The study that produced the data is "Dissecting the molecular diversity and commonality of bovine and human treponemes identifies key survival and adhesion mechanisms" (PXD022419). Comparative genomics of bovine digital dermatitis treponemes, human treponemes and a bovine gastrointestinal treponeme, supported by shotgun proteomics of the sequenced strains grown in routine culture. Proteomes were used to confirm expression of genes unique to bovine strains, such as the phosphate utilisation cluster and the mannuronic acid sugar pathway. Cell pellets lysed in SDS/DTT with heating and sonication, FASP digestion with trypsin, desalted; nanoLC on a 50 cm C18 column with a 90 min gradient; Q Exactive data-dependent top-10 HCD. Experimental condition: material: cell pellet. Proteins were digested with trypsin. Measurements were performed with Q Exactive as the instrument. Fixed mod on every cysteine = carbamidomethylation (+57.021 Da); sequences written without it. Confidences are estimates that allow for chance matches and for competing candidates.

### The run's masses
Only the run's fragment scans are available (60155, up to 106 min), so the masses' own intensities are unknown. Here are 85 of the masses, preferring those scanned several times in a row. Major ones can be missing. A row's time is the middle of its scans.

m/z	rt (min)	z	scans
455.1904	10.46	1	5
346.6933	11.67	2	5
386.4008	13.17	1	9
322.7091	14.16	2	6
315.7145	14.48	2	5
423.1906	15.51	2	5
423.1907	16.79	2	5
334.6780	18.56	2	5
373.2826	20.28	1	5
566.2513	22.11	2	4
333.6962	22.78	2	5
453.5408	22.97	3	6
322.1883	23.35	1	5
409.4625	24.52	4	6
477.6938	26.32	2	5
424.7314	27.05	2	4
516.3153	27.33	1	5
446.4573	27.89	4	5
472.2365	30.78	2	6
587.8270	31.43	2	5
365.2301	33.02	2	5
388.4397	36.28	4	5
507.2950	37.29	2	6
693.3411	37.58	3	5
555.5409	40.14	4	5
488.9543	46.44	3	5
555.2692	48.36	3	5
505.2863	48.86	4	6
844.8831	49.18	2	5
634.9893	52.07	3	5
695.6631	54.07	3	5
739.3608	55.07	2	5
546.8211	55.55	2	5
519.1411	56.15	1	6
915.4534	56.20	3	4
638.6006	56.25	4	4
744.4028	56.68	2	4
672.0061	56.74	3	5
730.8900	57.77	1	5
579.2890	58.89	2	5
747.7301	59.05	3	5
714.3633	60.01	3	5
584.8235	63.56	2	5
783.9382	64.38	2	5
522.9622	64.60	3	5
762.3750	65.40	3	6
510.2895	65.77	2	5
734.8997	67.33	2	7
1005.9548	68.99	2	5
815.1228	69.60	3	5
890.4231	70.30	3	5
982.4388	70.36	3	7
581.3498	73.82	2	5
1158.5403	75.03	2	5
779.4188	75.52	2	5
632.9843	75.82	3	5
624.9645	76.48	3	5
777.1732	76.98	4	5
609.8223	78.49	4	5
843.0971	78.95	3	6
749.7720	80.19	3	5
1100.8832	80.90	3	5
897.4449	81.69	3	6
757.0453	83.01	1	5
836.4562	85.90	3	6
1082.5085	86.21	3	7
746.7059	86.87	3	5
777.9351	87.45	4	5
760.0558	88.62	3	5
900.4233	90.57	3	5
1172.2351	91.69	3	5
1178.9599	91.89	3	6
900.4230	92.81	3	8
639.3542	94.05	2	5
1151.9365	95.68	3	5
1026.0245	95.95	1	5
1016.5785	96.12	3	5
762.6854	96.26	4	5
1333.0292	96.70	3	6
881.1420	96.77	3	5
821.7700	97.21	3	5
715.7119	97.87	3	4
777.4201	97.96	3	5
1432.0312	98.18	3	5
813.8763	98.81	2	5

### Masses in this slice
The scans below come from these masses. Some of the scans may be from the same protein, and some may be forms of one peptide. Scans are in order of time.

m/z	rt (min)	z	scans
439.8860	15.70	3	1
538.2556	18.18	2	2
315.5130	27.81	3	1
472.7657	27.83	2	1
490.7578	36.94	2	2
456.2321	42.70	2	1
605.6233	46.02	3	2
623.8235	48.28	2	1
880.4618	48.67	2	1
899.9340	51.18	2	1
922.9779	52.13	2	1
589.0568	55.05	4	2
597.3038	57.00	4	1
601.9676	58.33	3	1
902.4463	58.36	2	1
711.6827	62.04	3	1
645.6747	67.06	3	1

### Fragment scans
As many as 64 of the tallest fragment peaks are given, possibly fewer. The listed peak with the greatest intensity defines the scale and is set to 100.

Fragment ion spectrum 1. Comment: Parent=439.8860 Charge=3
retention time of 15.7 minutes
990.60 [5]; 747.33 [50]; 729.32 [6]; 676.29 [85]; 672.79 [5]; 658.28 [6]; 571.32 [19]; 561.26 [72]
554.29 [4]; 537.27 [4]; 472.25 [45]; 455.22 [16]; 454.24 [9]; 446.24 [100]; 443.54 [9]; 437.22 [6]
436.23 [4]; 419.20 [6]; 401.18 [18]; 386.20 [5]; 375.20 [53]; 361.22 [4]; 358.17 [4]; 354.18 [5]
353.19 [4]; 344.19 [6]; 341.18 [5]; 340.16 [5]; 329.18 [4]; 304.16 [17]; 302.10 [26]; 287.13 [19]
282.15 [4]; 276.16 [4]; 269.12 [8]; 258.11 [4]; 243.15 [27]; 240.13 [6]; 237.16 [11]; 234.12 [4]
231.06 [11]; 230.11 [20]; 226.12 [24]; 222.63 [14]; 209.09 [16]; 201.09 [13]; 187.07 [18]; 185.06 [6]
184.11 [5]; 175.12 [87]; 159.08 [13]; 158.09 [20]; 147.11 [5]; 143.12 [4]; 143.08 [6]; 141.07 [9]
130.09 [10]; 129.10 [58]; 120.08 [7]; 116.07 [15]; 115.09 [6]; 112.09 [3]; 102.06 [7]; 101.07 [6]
Fragment annotation: 175.12: y1 | 304.16: y2 | 375.20: y3 | 446.24: y4 | 561.26: y5 | 676.29: y6 | 747.33: y7 | 243.15: b2 | 344.19: b3 | 472.25: b4 | 571.32: b5 | 158.09: y1-NH3 | 287.13: y2-NH3 | 358.17: y3-NH3 | 658.28: y6-H2O | 729.32: y7-H2O | 226.12: b2-NH3 | 454.24: b4-H2O | 455.22: b4-NH3 | 554.29: b5-NH3 | 115.09: int. AA-CO | 143.08: int. AA | 159.08: int. AD-CO | 187.07: int. AD | 201.09: int. AE | 230.11: int. TQ | 231.06: int. DD | 258.11: int. DAA | 302.10: int. ADD | 329.18: int. TQV | 101.07: immonium Q | 102.06: immonium E | 112.09: immonium R-NH3
Match: NKTQVADDAAER [99%]
Source protein: F420-0--gamma-glutamyl ligase (FUT82_04200, A0A0B7GWU1, Treponema phagedenis)

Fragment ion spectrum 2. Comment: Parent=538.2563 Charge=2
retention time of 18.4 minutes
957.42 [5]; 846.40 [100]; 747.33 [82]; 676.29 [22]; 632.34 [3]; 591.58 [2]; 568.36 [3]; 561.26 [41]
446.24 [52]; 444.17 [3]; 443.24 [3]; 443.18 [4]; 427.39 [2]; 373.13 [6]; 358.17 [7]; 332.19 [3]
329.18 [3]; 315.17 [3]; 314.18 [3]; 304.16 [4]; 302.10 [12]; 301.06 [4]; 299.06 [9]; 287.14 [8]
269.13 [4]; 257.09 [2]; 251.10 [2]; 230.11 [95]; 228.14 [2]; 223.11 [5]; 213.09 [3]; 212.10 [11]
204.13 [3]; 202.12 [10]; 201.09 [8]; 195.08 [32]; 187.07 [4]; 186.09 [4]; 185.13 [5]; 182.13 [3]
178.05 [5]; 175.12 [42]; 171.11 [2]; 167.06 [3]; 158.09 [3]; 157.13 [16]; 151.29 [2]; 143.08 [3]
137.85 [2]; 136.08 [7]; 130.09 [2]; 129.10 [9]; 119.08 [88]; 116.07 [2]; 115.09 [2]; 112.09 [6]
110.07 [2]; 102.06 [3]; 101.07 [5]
Against scan 1, this peptide measures about 242.14 Da lighter. Shared peaks include that scan's y1, y2, y4, y5, y6 and y7. Shifted by that mass: scan 1's b4 to 230.11 (b2 here), b5 to 329.18 (b3 here).
Fragment annotation: 175.12: y1 | 304.16: y2 | 446.24: y4 | 561.26: y5 | 676.29: y6 | 747.33: y7 | 846.40: y8 | 230.11: b2 | 329.18: b3 | 158.09: y1-NH3 | 287.14: y2-NH3 | 358.17: y3-NH3 | 957.42: y9-NH3 | 212.10: b2-H2O | 213.09: b2-NH3 | 202.12: a2 | 115.09: int. AA-CO | 143.08: int. AA | 171.11: int. VA | 187.07: int. AD | 201.09: int. AE | 228.14: int. QV | 302.10: int. ADD | 373.13: int. ADDA | 101.07: immonium Q | 102.06: immonium E | 112.09: immonium R-NH3
Match: TQVADDAAER [99%]
Source protein: F420-0--gamma-glutamyl ligase (FUT82_04200, A0A0B7GWU1, Treponema phagedenis)

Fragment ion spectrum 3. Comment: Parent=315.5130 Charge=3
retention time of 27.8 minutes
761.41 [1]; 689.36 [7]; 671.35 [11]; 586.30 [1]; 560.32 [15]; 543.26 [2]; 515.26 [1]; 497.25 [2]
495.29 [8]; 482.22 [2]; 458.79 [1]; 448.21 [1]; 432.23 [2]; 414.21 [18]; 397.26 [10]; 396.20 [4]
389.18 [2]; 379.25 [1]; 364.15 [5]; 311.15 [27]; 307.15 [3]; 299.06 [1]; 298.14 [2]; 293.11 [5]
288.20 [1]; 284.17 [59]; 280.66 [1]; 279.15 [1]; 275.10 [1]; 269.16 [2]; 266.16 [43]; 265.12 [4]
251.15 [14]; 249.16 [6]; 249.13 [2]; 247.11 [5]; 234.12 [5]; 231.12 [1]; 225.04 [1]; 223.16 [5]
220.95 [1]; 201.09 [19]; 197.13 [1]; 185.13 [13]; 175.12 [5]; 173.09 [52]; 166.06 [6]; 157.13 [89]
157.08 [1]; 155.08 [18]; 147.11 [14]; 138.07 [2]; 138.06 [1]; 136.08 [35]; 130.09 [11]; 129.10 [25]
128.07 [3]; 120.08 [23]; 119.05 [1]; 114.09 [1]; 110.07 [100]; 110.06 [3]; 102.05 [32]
Fragment annotation: 147.11: y1 | 284.17: y2 | 397.26: y3 | 560.32: y4 | 280.66: y4(2+) | 689.36: y5 | 185.13: b2 | 129.10: y1-H2O | 130.09: y1-NH3 | 266.16: y2-H2O | 379.25: y3-H2O | 671.35: y5-H2O | 157.13: a2 | 173.09: int. AE-CO | 201.09: int. AE | 223.16: int. IH-CO | 251.15: int. IH | 265.12: int. EY-CO | 275.10: int. EY-H2O | 293.11: int. EY | 364.15: int. AEY | 414.21: int. YIH | 543.26: int. EYIH | 110.07: immonium H | 136.08: immonium Y
Match: AIAEYIHK [99%]
Source protein: F420-0--gamma-glutamyl ligase (FUT82_04200, A0A0B7GWU1, Treponema phagedenis)

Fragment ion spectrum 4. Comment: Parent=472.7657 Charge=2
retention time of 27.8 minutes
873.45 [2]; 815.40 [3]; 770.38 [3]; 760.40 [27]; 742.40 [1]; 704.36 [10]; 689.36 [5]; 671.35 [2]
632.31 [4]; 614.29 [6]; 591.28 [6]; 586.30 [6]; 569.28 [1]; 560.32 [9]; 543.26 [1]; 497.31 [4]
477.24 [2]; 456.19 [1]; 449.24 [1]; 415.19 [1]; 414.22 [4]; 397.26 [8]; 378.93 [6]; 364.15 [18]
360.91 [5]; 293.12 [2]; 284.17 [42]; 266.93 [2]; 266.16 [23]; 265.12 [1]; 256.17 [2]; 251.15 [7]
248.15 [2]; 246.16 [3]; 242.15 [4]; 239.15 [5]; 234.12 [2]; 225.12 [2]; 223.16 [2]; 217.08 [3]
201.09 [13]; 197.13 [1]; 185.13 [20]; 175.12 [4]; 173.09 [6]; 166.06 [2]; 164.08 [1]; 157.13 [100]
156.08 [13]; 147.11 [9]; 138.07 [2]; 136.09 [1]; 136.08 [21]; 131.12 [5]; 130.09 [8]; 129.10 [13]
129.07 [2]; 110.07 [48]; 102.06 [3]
The same neutral mass as scan 3, at another charge and at about the same time. Shared peaks include scan 3's b2, y1, y2, y3, y4 and y5.
Fragment annotation: 147.11: y1 | 284.17: y2 | 397.26: y3 | 560.32: y4 | 689.36: y5 | 760.40: y6 | 185.13: b2 | 256.17: b3 | 129.10: y1-H2O | 130.09: y1-NH3 | 266.16: y2-H2O | 671.35: y5-H2O | 742.40: y6-H2O | 157.13: a2 | 173.09: int. AE-CO | 201.09: int. AE | 223.16: int. IH-CO | 251.15: int. IH | 364.15: int. AEY | 414.22: int. YIH | 477.24: int. IAEY | 543.26: int. EYIH | 102.06: immonium E | 110.07: immonium H | 136.08: immonium Y
Match: AIAEYIHK [99%]
Source protein: F420-0--gamma-glutamyl ligase (FUT82_04200, A0A0B7GWU1, Treponema phagedenis)

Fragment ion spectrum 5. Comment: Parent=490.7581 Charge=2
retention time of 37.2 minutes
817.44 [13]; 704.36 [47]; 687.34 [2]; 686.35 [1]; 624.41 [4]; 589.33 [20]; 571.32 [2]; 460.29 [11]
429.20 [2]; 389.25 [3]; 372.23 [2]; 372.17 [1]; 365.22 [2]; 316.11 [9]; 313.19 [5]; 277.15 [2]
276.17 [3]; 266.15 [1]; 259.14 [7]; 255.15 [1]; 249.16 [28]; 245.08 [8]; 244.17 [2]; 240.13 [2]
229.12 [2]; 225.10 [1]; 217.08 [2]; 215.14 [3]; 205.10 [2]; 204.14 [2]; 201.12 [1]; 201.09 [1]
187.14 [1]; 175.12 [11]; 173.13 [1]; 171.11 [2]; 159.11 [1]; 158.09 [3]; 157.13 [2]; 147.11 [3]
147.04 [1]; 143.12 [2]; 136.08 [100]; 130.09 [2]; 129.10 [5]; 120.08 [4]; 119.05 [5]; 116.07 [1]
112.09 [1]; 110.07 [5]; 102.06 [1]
Fragment annotation: 175.12: y1 | 276.17: y2 | 389.25: y3 | 460.29: y4 | 589.33: y5 | 704.36: y6 | 817.44: y7 | 277.15: b2 | 158.09: y1-NH3 | 372.23: y3-NH3 | 571.32: y5-H2O | 686.35: y6-H2O | 687.34: b6-H2O | 249.16: a2 | 187.14: int. LT-CO | 201.09: int. EA | 201.12: int. LD-CO | 215.14: int. LT | 217.08: int. DE-CO | 229.12: int. LD | 245.08: int. DE | 316.11: int. DEA | 429.20: int. LDEA | 102.06: immonium E | 112.09: immonium R-NH3 | 136.08: immonium Y
Match: YLDEALTR [99%]
Source protein: Cyclic nucleotide-binding domain protein (FUT82_03975, A0A0B7GWG4, Treponema phagedenis)

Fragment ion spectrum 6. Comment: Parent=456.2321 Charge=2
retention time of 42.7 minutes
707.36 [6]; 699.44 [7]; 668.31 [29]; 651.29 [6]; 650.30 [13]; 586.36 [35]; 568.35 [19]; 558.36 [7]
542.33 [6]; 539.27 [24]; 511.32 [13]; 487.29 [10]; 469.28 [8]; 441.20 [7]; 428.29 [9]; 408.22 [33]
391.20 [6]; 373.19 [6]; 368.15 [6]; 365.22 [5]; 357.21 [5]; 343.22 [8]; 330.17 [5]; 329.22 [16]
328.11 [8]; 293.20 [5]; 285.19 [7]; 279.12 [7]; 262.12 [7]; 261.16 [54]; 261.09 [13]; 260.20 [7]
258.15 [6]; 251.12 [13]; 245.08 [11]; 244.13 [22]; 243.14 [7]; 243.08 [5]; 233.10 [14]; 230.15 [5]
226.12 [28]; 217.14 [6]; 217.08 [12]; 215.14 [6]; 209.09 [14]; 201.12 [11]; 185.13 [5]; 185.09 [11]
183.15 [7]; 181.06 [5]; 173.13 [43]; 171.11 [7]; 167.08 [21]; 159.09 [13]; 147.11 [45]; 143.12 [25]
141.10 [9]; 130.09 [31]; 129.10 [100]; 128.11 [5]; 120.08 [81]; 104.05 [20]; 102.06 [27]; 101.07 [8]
Fragment annotation: 147.11: y1 | 260.20: y2 | 129.10: y1-H2O | 130.09: y1-NH3 | 328.11: b3-CH4SO | 102.06: immonium E | 104.05: immonium M | 120.08: immonium F
Match: M(+15.99)DELFIK [85%]
Source protein: Acyl carrier protein (acpP, A0A0B7GWF3, Treponema phagedenis)
Likely co-fragmented peptide: KTVVTGIEMFNK (3+, m/z 456.25): 230.15: b2 | 261.16: y2 | 329.22: b3 | 408.22: y3 | 428.29: b4 | 539.27: y4 | 586.36: b6 | 668.31: y5 | 699.44: b7

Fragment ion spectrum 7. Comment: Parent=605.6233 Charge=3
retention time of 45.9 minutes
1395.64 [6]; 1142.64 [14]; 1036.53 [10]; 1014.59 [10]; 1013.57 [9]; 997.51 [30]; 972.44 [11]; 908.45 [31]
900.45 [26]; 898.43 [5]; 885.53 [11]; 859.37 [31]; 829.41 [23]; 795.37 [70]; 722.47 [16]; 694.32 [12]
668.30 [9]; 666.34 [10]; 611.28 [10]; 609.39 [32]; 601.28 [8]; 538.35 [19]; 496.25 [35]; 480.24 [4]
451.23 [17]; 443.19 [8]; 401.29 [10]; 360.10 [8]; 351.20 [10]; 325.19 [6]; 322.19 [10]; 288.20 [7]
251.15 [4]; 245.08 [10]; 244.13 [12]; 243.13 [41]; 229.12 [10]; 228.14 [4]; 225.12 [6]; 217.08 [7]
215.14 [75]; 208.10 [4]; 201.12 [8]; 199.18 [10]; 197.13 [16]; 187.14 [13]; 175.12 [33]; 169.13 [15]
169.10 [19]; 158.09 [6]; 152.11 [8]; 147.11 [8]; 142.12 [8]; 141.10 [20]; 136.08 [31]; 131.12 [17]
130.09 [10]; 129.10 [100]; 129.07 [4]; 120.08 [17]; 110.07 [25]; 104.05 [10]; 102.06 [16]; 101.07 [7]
Fragment annotation: 175.12: y1 | 322.19: y2 | 496.25: y4 | 611.28: y5 | 859.37: y7 | 972.44: y8 | 243.13: b2 | 158.09: y1-NH3 | 694.32: y6-CH4SO | 795.37: y7-CH4SO | 908.45: y8-CH4SO | 1395.64: y12-CH4SO | 225.12: b2-H2O | 215.14: a2 | 360.10: int. DED | 102.06: immonium E | 104.05: immonium M | 120.08: immonium F
Match: LEIDEDKITM(+15.99)DSSFR [99%]
Source protein: Acyl carrier protein (acpP, A0A0B7GWF3, Treponema phagedenis)
Likely co-fragmented peptide: LTPAYSVEGFK (2+, m/z 606.32): 147.11: y1 | 351.20: y3 | 829.41: y7 | 900.45: y8 | 997.51: y9

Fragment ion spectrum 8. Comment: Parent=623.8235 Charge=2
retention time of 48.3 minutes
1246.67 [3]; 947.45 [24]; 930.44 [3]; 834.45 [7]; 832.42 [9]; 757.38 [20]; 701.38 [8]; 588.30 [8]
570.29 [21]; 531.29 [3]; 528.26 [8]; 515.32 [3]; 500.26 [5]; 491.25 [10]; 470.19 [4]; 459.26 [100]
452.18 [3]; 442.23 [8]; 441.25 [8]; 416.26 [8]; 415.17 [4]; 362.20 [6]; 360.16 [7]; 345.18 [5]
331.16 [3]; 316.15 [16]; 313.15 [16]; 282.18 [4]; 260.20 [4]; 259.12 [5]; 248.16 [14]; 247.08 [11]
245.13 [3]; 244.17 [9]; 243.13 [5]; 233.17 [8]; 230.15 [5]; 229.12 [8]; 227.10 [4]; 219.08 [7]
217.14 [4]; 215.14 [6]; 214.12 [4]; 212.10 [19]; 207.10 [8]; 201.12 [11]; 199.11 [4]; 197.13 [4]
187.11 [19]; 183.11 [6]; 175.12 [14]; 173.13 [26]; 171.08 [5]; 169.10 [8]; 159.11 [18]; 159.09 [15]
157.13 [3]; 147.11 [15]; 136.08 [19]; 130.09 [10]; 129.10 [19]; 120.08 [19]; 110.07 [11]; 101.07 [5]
Fragment annotation: 147.11: y1 | 248.16: y2 | 362.20: y3 | 459.26: y4 | 588.30: y5 | 701.38: y6 | 832.42: y7 | 947.45: y8 | 187.11: b2 | 129.10: y1-H2O | 130.09: y1-NH3 | 230.15: y2-H2O | 345.18: y3-NH3 | 441.25: y4-H2O | 442.23: y4-NH3 | 570.29: y5-H2O | 169.10: b2-H2O | 282.18: b3-H2O | 159.11: a2 | 173.13: int. SI-CO | 183.11: int. SI-H2O | 199.11: int. EP-CO | 201.12: int. SI | 212.10: int. PN | 215.14: int. LE-CO | 217.14: int. ML-CO | 219.08: int. DM-CO | 227.10: int. EP | 229.12: int. ID | 243.13: int. LE | 245.13: int. ML | 247.08: int. DM | 313.15: int. PNT | 316.15: int. SID | 360.16: int. IDM
Match: VSIDMLEPNTK [99%]
Source protein: Cyclic nucleotide-binding domain protein (FUT82_03975, A0A0B7GWG4, Treponema phagedenis)
Likely co-fragmented peptide: YGGHLPNSIGIPEDQLR (3+, m/z 622.66): 175.12: y1 | 415.17: b4 | 416.26: y3 | 528.26: b5 | 531.29: y4 | 757.38: y6

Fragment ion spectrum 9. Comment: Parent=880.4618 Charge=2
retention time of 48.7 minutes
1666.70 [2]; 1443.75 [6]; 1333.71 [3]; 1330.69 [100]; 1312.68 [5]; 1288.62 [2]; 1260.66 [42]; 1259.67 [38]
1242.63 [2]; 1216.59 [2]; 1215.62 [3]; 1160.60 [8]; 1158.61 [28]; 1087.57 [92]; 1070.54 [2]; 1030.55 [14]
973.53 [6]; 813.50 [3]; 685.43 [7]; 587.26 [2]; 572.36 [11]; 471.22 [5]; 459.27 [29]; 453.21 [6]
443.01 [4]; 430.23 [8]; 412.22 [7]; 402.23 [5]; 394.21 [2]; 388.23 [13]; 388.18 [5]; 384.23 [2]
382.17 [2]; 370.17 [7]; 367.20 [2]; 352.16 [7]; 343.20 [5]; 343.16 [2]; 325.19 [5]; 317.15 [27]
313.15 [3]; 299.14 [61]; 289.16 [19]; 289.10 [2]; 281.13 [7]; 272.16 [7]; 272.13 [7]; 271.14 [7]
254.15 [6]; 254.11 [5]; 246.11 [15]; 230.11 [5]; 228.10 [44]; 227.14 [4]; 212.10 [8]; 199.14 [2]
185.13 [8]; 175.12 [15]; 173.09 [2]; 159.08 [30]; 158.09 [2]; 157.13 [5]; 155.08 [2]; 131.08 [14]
Fragment annotation: 175.12: y1 | 289.16: y2 | 388.23: y3 | 459.27: y4 | 572.36: y5 | 685.43: y6 | 813.50: y7 | 973.53: y8 | 1030.55: y9 | 1087.57: y10 | 1158.61: y11 | 1259.67: y12 | 1330.69: y13 | 159.08: b2 | 246.11: b3 | 317.15: b4 | 430.23: b5 | 158.09: y1-NH3 | 272.13: y2-NH3 | 1070.54: y10-NH3 | 1242.63: y12-NH3 | 1312.68: y13-H2O | 228.10: b3-H2O | 299.14: b4-H2O | 412.22: b5-H2O | 131.08: a2 | 402.23: a5 | 155.08: int. AT-H2O | 157.13: int. AI-CO | 173.09: int. AT | 185.13: int. AI | 212.10: int. ASA-H2O | 230.11: int. ASA | 254.15: int. SAI-H2O | 272.16: int. SAI | 289.10: int. CQ | 343.20: int. ASAI
Match: SASAIATAGGCQLLAVNR [99%]
Source protein: Cyclic nucleotide-binding domain protein (FUT82_03975, A0A0B7GWG4, Treponema phagedenis)

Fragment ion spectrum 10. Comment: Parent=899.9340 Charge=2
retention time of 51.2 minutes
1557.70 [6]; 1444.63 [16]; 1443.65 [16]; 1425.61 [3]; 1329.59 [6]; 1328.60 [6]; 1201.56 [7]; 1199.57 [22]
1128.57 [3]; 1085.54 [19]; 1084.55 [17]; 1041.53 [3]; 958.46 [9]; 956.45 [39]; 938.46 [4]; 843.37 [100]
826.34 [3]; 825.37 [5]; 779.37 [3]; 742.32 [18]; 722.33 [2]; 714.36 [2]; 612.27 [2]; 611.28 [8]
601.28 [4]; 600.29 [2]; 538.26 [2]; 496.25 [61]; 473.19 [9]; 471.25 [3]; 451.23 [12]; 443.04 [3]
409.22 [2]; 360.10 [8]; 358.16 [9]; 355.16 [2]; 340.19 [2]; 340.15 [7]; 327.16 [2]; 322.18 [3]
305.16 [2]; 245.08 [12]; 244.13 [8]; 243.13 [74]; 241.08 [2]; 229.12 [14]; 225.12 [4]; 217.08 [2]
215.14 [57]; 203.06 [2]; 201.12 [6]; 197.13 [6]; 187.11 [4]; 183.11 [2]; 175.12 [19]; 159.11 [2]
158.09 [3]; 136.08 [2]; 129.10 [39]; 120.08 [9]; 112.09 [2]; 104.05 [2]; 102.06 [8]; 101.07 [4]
Relative to scan 7, this peptide measures about 15.99 Da lighter. Recurring here: scan 7's b2, y1, y2, y4 and y5. Shifted by that mass: that scan's y7 to 843.37, y8 to 956.45.
Fragment annotation: 175.12: y1 | 322.18: y2 | 409.22: y3 | 496.25: y4 | 611.28: y5 | 742.32: y6 | 843.37: y7 | 956.45: y8 | 1084.55: y9 | 1199.57: y10 | 1328.60: y11 | 1443.65: y12 | 722.33: y12(2+) | 243.13: b2 | 471.25: b4 | 600.29: b5 | 158.09: y1-NH3 | 305.16: y2-NH3 | 825.37: y7-H2O | 826.34: y7-NH3 | 1425.61: y12-H2O | 225.12: b2-H2O | 215.14: a2 | 201.12: int. ID-CO | 203.06: int. DS | 217.08: int. DE-CO | 229.12: int. ID | 244.13: int. DK | 245.08: int. DE | 340.15: int. EID-H2O | 358.16: int. EID | 360.10: int. DED | 473.19: int. IDED | 102.06: immonium E | 104.05: immonium M | 112.09: immonium R-NH3 | 120.08: immonium F
Match: LEIDEDKITMDSSFR [99%]
Source protein: Acyl carrier protein (acpP, A0A0B7GWF3, Treponema phagedenis)

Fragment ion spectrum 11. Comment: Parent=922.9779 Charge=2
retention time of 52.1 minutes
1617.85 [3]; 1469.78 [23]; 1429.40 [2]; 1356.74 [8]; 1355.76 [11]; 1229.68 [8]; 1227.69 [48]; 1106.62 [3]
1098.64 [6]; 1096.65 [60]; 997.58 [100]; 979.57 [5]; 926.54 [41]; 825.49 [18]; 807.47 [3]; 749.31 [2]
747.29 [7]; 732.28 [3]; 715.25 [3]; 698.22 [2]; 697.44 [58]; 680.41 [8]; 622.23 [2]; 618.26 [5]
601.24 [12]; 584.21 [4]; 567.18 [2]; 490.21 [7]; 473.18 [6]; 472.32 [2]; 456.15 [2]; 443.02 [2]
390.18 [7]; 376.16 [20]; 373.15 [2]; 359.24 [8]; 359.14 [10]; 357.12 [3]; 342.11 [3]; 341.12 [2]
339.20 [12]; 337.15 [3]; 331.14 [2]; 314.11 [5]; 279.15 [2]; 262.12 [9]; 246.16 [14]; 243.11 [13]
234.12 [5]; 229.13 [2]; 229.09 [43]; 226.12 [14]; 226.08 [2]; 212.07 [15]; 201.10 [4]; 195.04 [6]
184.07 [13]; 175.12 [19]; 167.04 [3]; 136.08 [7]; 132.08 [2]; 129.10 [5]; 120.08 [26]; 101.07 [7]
Fragment annotation: 175.12: y1 | 246.16: y2 | 359.24: y3 | 472.32: y4 | 697.44: y6 | 825.49: y7 | 926.54: y8 | 997.58: y9 | 1096.65: y10 | 1227.69: y11 | 1355.76: y12 | 1469.78: y13 | 229.09: b2 | 376.16: b3 | 490.21: b4 | 618.26: b5 | 749.31: b6 | 229.13: y2-NH3 | 680.41: y6-NH3 | 979.57: y9-H2O | 212.07: b2-NH3 | 359.14: b3-NH3 | 473.18: b4-NH3 | 601.24: b5-NH3 | 732.28: b6-NH3 | 201.10: a2 | 226.12: int. QP | 234.12: int. NF-CO | 243.11: int. NQ | 262.12: int. NF | 339.20: int. PQL | 390.18: int. FNQ | 101.07: immonium Q | 120.08: immonium F
Match: NNFNQMVATQPQLIAR [99%]
Source protein: Cyclic nucleotide-binding domain protein (FUT82_03975, A0A0B7GWG4, Treponema phagedenis)

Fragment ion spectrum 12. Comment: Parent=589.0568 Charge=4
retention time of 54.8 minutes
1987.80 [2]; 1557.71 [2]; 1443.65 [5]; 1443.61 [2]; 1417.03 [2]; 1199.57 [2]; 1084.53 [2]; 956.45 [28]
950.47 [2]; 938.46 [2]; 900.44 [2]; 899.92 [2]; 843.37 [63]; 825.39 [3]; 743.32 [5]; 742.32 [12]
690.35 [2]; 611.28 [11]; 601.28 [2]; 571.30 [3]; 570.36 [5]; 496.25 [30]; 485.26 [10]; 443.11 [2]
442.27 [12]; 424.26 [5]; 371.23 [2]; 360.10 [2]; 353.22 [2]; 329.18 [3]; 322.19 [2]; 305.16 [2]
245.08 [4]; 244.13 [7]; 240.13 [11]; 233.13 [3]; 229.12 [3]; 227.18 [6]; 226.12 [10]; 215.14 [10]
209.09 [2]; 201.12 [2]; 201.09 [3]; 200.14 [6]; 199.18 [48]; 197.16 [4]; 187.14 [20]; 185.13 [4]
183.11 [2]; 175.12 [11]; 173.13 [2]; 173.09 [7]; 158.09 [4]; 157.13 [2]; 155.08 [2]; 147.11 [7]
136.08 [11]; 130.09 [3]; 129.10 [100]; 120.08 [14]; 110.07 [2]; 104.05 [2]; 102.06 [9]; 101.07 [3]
Compared with scan 10, this peptide measures about 554.34 Da heavier. Recurring here: scan 10's y4, y5, y6, y7, y8, y9, y10 and y12.
Fragment annotation: 175.12: y1 | 322.19: y2 | 496.25: y4 | 611.28: y5 | 742.32: y6 | 843.37: y7 | 956.45: y8 | 1084.53: y9 | 1199.57: y10 | 1443.65: y12 | 899.92: y15(2+) | 227.18: b2 | 158.09: y1-NH3 | 305.16: y2-NH3 | 938.46: y8-H2O | 199.18: a2 | 157.13: int. IA-CO | 173.09: int. AE-CO | 185.13: int. IA | 187.14: int. IT-CO | 201.09: int. AE | 201.12: int. ID-CO | 215.14: int. IT | 229.12: int. ID | 244.13: int. DK | 245.08: int. DE | 329.18: int. AEK | 353.22: int. EKL-H2O | 360.10: int. DED | 371.23: int. EKL | 102.06: immonium E | 104.05: immonium M | 120.08: immonium F
Match: LIAEKLEIDEDKITMDSSFR [99%]
Source protein: Acyl carrier protein (acpP, A0A0B7GWF3, Treponema phagedenis)

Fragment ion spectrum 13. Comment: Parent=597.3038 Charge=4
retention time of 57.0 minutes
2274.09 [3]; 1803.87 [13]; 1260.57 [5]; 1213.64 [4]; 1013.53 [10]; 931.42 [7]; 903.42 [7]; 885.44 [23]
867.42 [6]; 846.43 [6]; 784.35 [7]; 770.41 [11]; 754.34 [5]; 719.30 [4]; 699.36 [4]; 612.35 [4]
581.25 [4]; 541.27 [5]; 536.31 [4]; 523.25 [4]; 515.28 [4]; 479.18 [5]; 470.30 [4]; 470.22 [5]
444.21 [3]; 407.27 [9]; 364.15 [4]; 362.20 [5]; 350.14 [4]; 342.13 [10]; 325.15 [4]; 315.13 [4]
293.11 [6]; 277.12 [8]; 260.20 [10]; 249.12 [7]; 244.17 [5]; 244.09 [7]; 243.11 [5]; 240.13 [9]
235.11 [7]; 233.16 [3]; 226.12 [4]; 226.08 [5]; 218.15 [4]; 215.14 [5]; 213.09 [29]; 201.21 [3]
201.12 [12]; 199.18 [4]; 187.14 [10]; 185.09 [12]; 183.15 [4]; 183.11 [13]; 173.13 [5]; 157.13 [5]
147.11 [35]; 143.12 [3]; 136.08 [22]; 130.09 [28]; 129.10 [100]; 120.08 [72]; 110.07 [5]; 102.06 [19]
Fragment annotation: 147.11: y1 | 260.20: y2 | 407.27: y3 | 536.31: y4 | 699.36: y5 | 770.41: y6 | 885.44: y7 | 1013.53: y8 | 1213.64: y10 | 1803.87: y15 | 129.10: y1-H2O | 130.09: y1-NH3 | 867.42: y7-H2O | 183.15: a2 | 315.13: int. ANE | 342.13: int. PDE | 350.14: int. DAY | 364.15: int. AYE | 444.21: int. DEKA | 470.22: int. PDEK | 479.18: int. DAYE | 102.06: immonium E | 120.08: immonium F | 136.08: immonium Y
Match: IPDEKANEFETVKDAYEFIK [99%]
Source protein: Acyl carrier protein (acpP, A0A0B7GWF3, Treponema phagedenis)

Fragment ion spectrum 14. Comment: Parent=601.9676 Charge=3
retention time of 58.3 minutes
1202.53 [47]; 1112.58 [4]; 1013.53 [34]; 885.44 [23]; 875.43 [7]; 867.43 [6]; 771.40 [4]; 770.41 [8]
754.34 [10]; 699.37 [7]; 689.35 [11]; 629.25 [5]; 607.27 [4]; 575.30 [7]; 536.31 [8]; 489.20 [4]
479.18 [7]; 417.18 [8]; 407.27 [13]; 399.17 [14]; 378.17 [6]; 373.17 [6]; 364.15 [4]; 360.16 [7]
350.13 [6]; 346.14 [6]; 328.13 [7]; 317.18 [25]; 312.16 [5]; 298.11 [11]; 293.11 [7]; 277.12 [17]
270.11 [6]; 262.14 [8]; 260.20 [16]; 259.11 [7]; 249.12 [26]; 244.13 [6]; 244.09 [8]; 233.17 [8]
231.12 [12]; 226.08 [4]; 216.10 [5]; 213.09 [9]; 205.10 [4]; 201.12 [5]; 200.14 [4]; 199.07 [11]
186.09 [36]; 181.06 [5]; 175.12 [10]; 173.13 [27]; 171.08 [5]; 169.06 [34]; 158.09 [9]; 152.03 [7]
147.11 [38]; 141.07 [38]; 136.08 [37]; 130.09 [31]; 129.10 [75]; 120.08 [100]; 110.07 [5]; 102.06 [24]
Against scan 13, this peptide measures about 582.31 Da lighter. Recurring here: that scan's y1, y2, y3, y4, y5, y6, y7 and y8.
Fragment annotation: 147.11: y1 | 260.20: y2 | 407.27: y3 | 536.31: y4 | 699.37: y5 | 770.41: y6 | 885.44: y7 | 1013.53: y8 | 1112.58: y9 | 186.09: b2 | 129.10: y1-H2O | 130.09: y1-NH3 | 867.43: y7-H2O | 169.06: b2-NH3 | 298.11: b3-NH3 | 158.09: a2 | 173.13: int. TV-CO | 201.12: int. TV | 216.10: int. NE-CO | 226.08: int. NE-H2O | 244.09: int. NE | 244.13: int. KD | 249.12: int. EF-CO | 259.11: int. EF-H2O | 277.12: int. EF | 293.11: int. YE | 346.14: int. AYE-H2O | 350.13: int. DAY | 360.16: int. FET-H2O | 364.15: int. AYE | 378.17: int. FET | 479.18: int. DAYE | 102.06: immonium E | 120.08: immonium F | 136.08: immonium Y
Match: ANEFETVKDAYEFIK [99%]
Source protein: Acyl carrier protein (acpP, A0A0B7GWF3, Treponema phagedenis)

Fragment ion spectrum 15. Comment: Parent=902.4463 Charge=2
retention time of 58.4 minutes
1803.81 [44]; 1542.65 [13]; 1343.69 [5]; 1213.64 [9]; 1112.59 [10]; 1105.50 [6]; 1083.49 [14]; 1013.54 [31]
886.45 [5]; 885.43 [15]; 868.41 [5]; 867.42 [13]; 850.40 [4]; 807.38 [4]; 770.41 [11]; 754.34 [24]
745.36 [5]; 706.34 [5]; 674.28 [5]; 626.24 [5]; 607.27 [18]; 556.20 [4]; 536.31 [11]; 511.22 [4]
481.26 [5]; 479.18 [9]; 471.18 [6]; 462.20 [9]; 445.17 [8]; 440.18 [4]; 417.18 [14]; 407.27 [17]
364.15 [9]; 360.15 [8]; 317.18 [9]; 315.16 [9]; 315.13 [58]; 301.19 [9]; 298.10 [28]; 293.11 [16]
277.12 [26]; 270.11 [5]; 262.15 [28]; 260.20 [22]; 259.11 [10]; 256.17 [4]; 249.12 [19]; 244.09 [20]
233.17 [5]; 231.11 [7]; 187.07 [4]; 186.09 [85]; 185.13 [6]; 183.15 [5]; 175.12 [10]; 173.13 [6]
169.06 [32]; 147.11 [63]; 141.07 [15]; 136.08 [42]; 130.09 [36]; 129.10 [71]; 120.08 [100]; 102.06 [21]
Same neutral mass as scan 14, in a different charge state and at about the same time. Shared peaks include scan 14's y1, y2, y3, y4, y6, y7, y8 and y9.
Fragment annotation: 147.11: y1 | 260.20: y2 | 407.27: y3 | 536.31: y4 | 770.41: y6 | 885.43: y7 | 1013.54: y8 | 1112.59: y9 | 1213.64: y10 | 186.09: b2 | 315.13: b3 | 462.20: b4 | 1105.50: b10 | 129.10: y1-H2O | 130.09: y1-NH3 | 867.42: y7-H2O | 868.41: y7-NH3 | 169.06: b2-NH3 | 298.10: b3-NH3 | 445.17: b4-NH3 | 674.28: b6-H2O | 187.07: int. DA | 244.09: int. NE | 249.12: int. EF-CO | 259.11: int. EF-H2O | 277.12: int. EF | 293.11: int. YE | 315.16: int. KDA | 364.15: int. AYE | 440.18: int. YEF | 479.18: int. DAYE | 511.22: int. AYEF | 102.06: immonium E | 120.08: immonium F | 136.08: immonium Y
Match: ANEFETVKDAYEFIK [99%]
Source protein: Acyl carrier protein (acpP, A0A0B7GWF3, Treponema phagedenis)

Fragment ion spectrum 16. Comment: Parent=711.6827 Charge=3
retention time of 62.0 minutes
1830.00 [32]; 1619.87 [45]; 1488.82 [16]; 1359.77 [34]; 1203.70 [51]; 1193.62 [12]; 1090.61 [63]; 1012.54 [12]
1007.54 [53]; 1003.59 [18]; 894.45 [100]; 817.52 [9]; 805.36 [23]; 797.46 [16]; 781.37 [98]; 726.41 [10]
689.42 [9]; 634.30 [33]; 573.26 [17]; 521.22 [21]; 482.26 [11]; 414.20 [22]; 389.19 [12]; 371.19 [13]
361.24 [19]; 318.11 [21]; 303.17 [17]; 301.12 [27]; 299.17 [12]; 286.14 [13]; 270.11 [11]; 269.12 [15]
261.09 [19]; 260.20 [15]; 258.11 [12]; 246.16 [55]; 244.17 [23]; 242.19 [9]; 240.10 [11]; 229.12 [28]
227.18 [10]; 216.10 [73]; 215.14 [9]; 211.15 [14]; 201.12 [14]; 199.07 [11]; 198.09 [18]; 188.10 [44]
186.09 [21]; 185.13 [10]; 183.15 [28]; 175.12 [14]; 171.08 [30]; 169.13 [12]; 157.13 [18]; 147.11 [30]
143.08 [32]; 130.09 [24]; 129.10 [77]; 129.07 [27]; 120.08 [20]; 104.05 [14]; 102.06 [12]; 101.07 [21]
Fragment annotation: 147.11: y1 | 244.17: y2 | 805.36: b7 | 129.10: y1-H2O | 130.09: y1-NH3 | 102.06: immonium E | 104.05: immonium M | 120.08: immonium F
Match: THTFNFGPVELANMCGIPK [60%]
Source protein: Cyclic nucleotide-binding domain protein (FUT82_03975, A0A0B7GWG4, Treponema phagedenis), if the peptide is right
Likely co-fragmented peptide: NTAIEQLKNPIMEGVLSADKNTITIK (4+, m/z 711.14): 216.10: b2 | 260.20: y2 | 361.24: y3 | 689.42: y6 | 817.52: y7 | 1012.54: b9 | 1090.61: y10 | 1203.70: y11 | 1488.82: y14 | 1619.87: y15 | 1830.00: y17

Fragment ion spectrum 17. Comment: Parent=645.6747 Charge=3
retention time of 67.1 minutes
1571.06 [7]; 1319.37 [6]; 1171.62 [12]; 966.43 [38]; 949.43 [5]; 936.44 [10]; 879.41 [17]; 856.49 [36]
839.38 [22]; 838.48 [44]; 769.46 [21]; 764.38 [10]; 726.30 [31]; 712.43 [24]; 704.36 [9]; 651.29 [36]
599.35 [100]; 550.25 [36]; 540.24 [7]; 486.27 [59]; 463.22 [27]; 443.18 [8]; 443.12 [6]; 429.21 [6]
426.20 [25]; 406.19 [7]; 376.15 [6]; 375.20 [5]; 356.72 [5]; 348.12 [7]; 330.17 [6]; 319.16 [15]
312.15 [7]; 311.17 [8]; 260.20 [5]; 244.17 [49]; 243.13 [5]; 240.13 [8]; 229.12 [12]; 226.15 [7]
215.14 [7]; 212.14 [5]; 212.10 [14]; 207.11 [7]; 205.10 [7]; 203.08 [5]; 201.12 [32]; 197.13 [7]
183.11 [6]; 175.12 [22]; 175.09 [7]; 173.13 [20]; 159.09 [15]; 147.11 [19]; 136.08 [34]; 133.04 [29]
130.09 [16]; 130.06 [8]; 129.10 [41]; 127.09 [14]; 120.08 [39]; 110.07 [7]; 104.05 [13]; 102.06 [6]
Fragment annotation: 147.11: y1 | 319.16: y3 | 406.19: y4 | 463.22: y5 | 550.25: y6 | 651.29: y7 | 764.38: y8 | 879.41: y9 | 966.43: y10 | 486.27: b4 | 599.35: b5 | 712.43: b6 | 356.72: b6(2+) | 769.46: b7 | 856.49: b8 | 1171.62: b11 | 129.10: y1-H2O | 130.09: y1-NH3 | 127.09: b2-NH3(2+) | 838.48: b8-H2O | 173.13: int. SL-CO | 183.11: int. SL-H2O | 197.13: int. LT-H2O | 201.12: int. SL | 215.14: int. LT | 229.12: int. DL | 312.15: int. LTD-H2O | 330.17: int. LTD
Match: RLTDLIGSLSDLTSGSGDK [99%]
Source protein: F420-0--gamma-glutamyl ligase (FUT82_04200, A0A0B7GWU1, Treponema phagedenis)

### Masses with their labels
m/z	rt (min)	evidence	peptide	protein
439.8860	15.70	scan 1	NKTQVADDAAER	F420-0--gamma-glutamyl ligase (A0A0B7GWU1)
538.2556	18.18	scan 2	TQVADDAAER	F420-0--gamma-glutamyl ligase (A0A0B7GWU1)
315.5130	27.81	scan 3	AIAEYIHK	F420-0--gamma-glutamyl ligase (A0A0B7GWU1)
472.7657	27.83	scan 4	AIAEYIHK	F420-0--gamma-glutamyl ligase (A0A0B7GWU1)
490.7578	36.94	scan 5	YLDEALTR	Cyclic nucleotide-binding domain protein (A0A0B7GWG4)
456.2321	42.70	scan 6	M(+15.99)DELFIK	acpP
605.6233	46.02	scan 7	LEIDEDKITM(+15.99)DSSFR	acpP
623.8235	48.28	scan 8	VSIDMLEPNTK	Cyclic nucleotide-binding domain protein (A0A0B7GWG4)
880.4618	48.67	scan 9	SASAIATAGGCQLLAVNR	Cyclic nucleotide-binding domain protein (A0A0B7GWG4)
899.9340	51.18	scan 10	LEIDEDKITMDSSFR	acpP
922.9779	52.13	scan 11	NNFNQMVATQPQLIAR	Cyclic nucleotide-binding domain protein (A0A0B7GWG4)
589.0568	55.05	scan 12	LIAEKLEIDEDKITMDSSFR	acpP
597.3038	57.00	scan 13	IPDEKANEFETVKDAYEFIK	acpP
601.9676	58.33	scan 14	ANEFETVKDAYEFIK	acpP
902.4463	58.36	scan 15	ANEFETVKDAYEFIK	acpP
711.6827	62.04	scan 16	THTFNFGPVELANMCGIPK (uncertain)	Cyclic nucleotide-binding domain protein (A0A0B7GWG4), if the peptide is right
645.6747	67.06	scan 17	RLTDLIGSLSDLTSGSGDK	F420-0--gamma-glutamyl ligase (A0A0B7GWU1)

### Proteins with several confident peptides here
- Scans 1, 2, 3, 4 and 17: 4 peptides of F420-0--gamma-glutamyl ligase (FUT82_04200, A0A0B7GWU1, Treponema phagedenis). These scans cover residues 337-356 and 363-381 of its 397 residues.
- Scans 5, 8, 9 and 11: 4 peptides of Cyclic nucleotide-binding domain protein (FUT82_03975, A0A0B7GWG4, Treponema phagedenis). These scans cover residues 112-119, 183-193 and 257-290 of its 415 residues. Scan 16 may belong here too.
- Scans 6, 7, 10, 12, 13, 14 and 15: 5 peptides of Acyl carrier protein (acpP, A0A0B7GWF3, Treponema phagedenis). These scans cover residues 1-7, 11-30 and 55-74 of its 78 residues.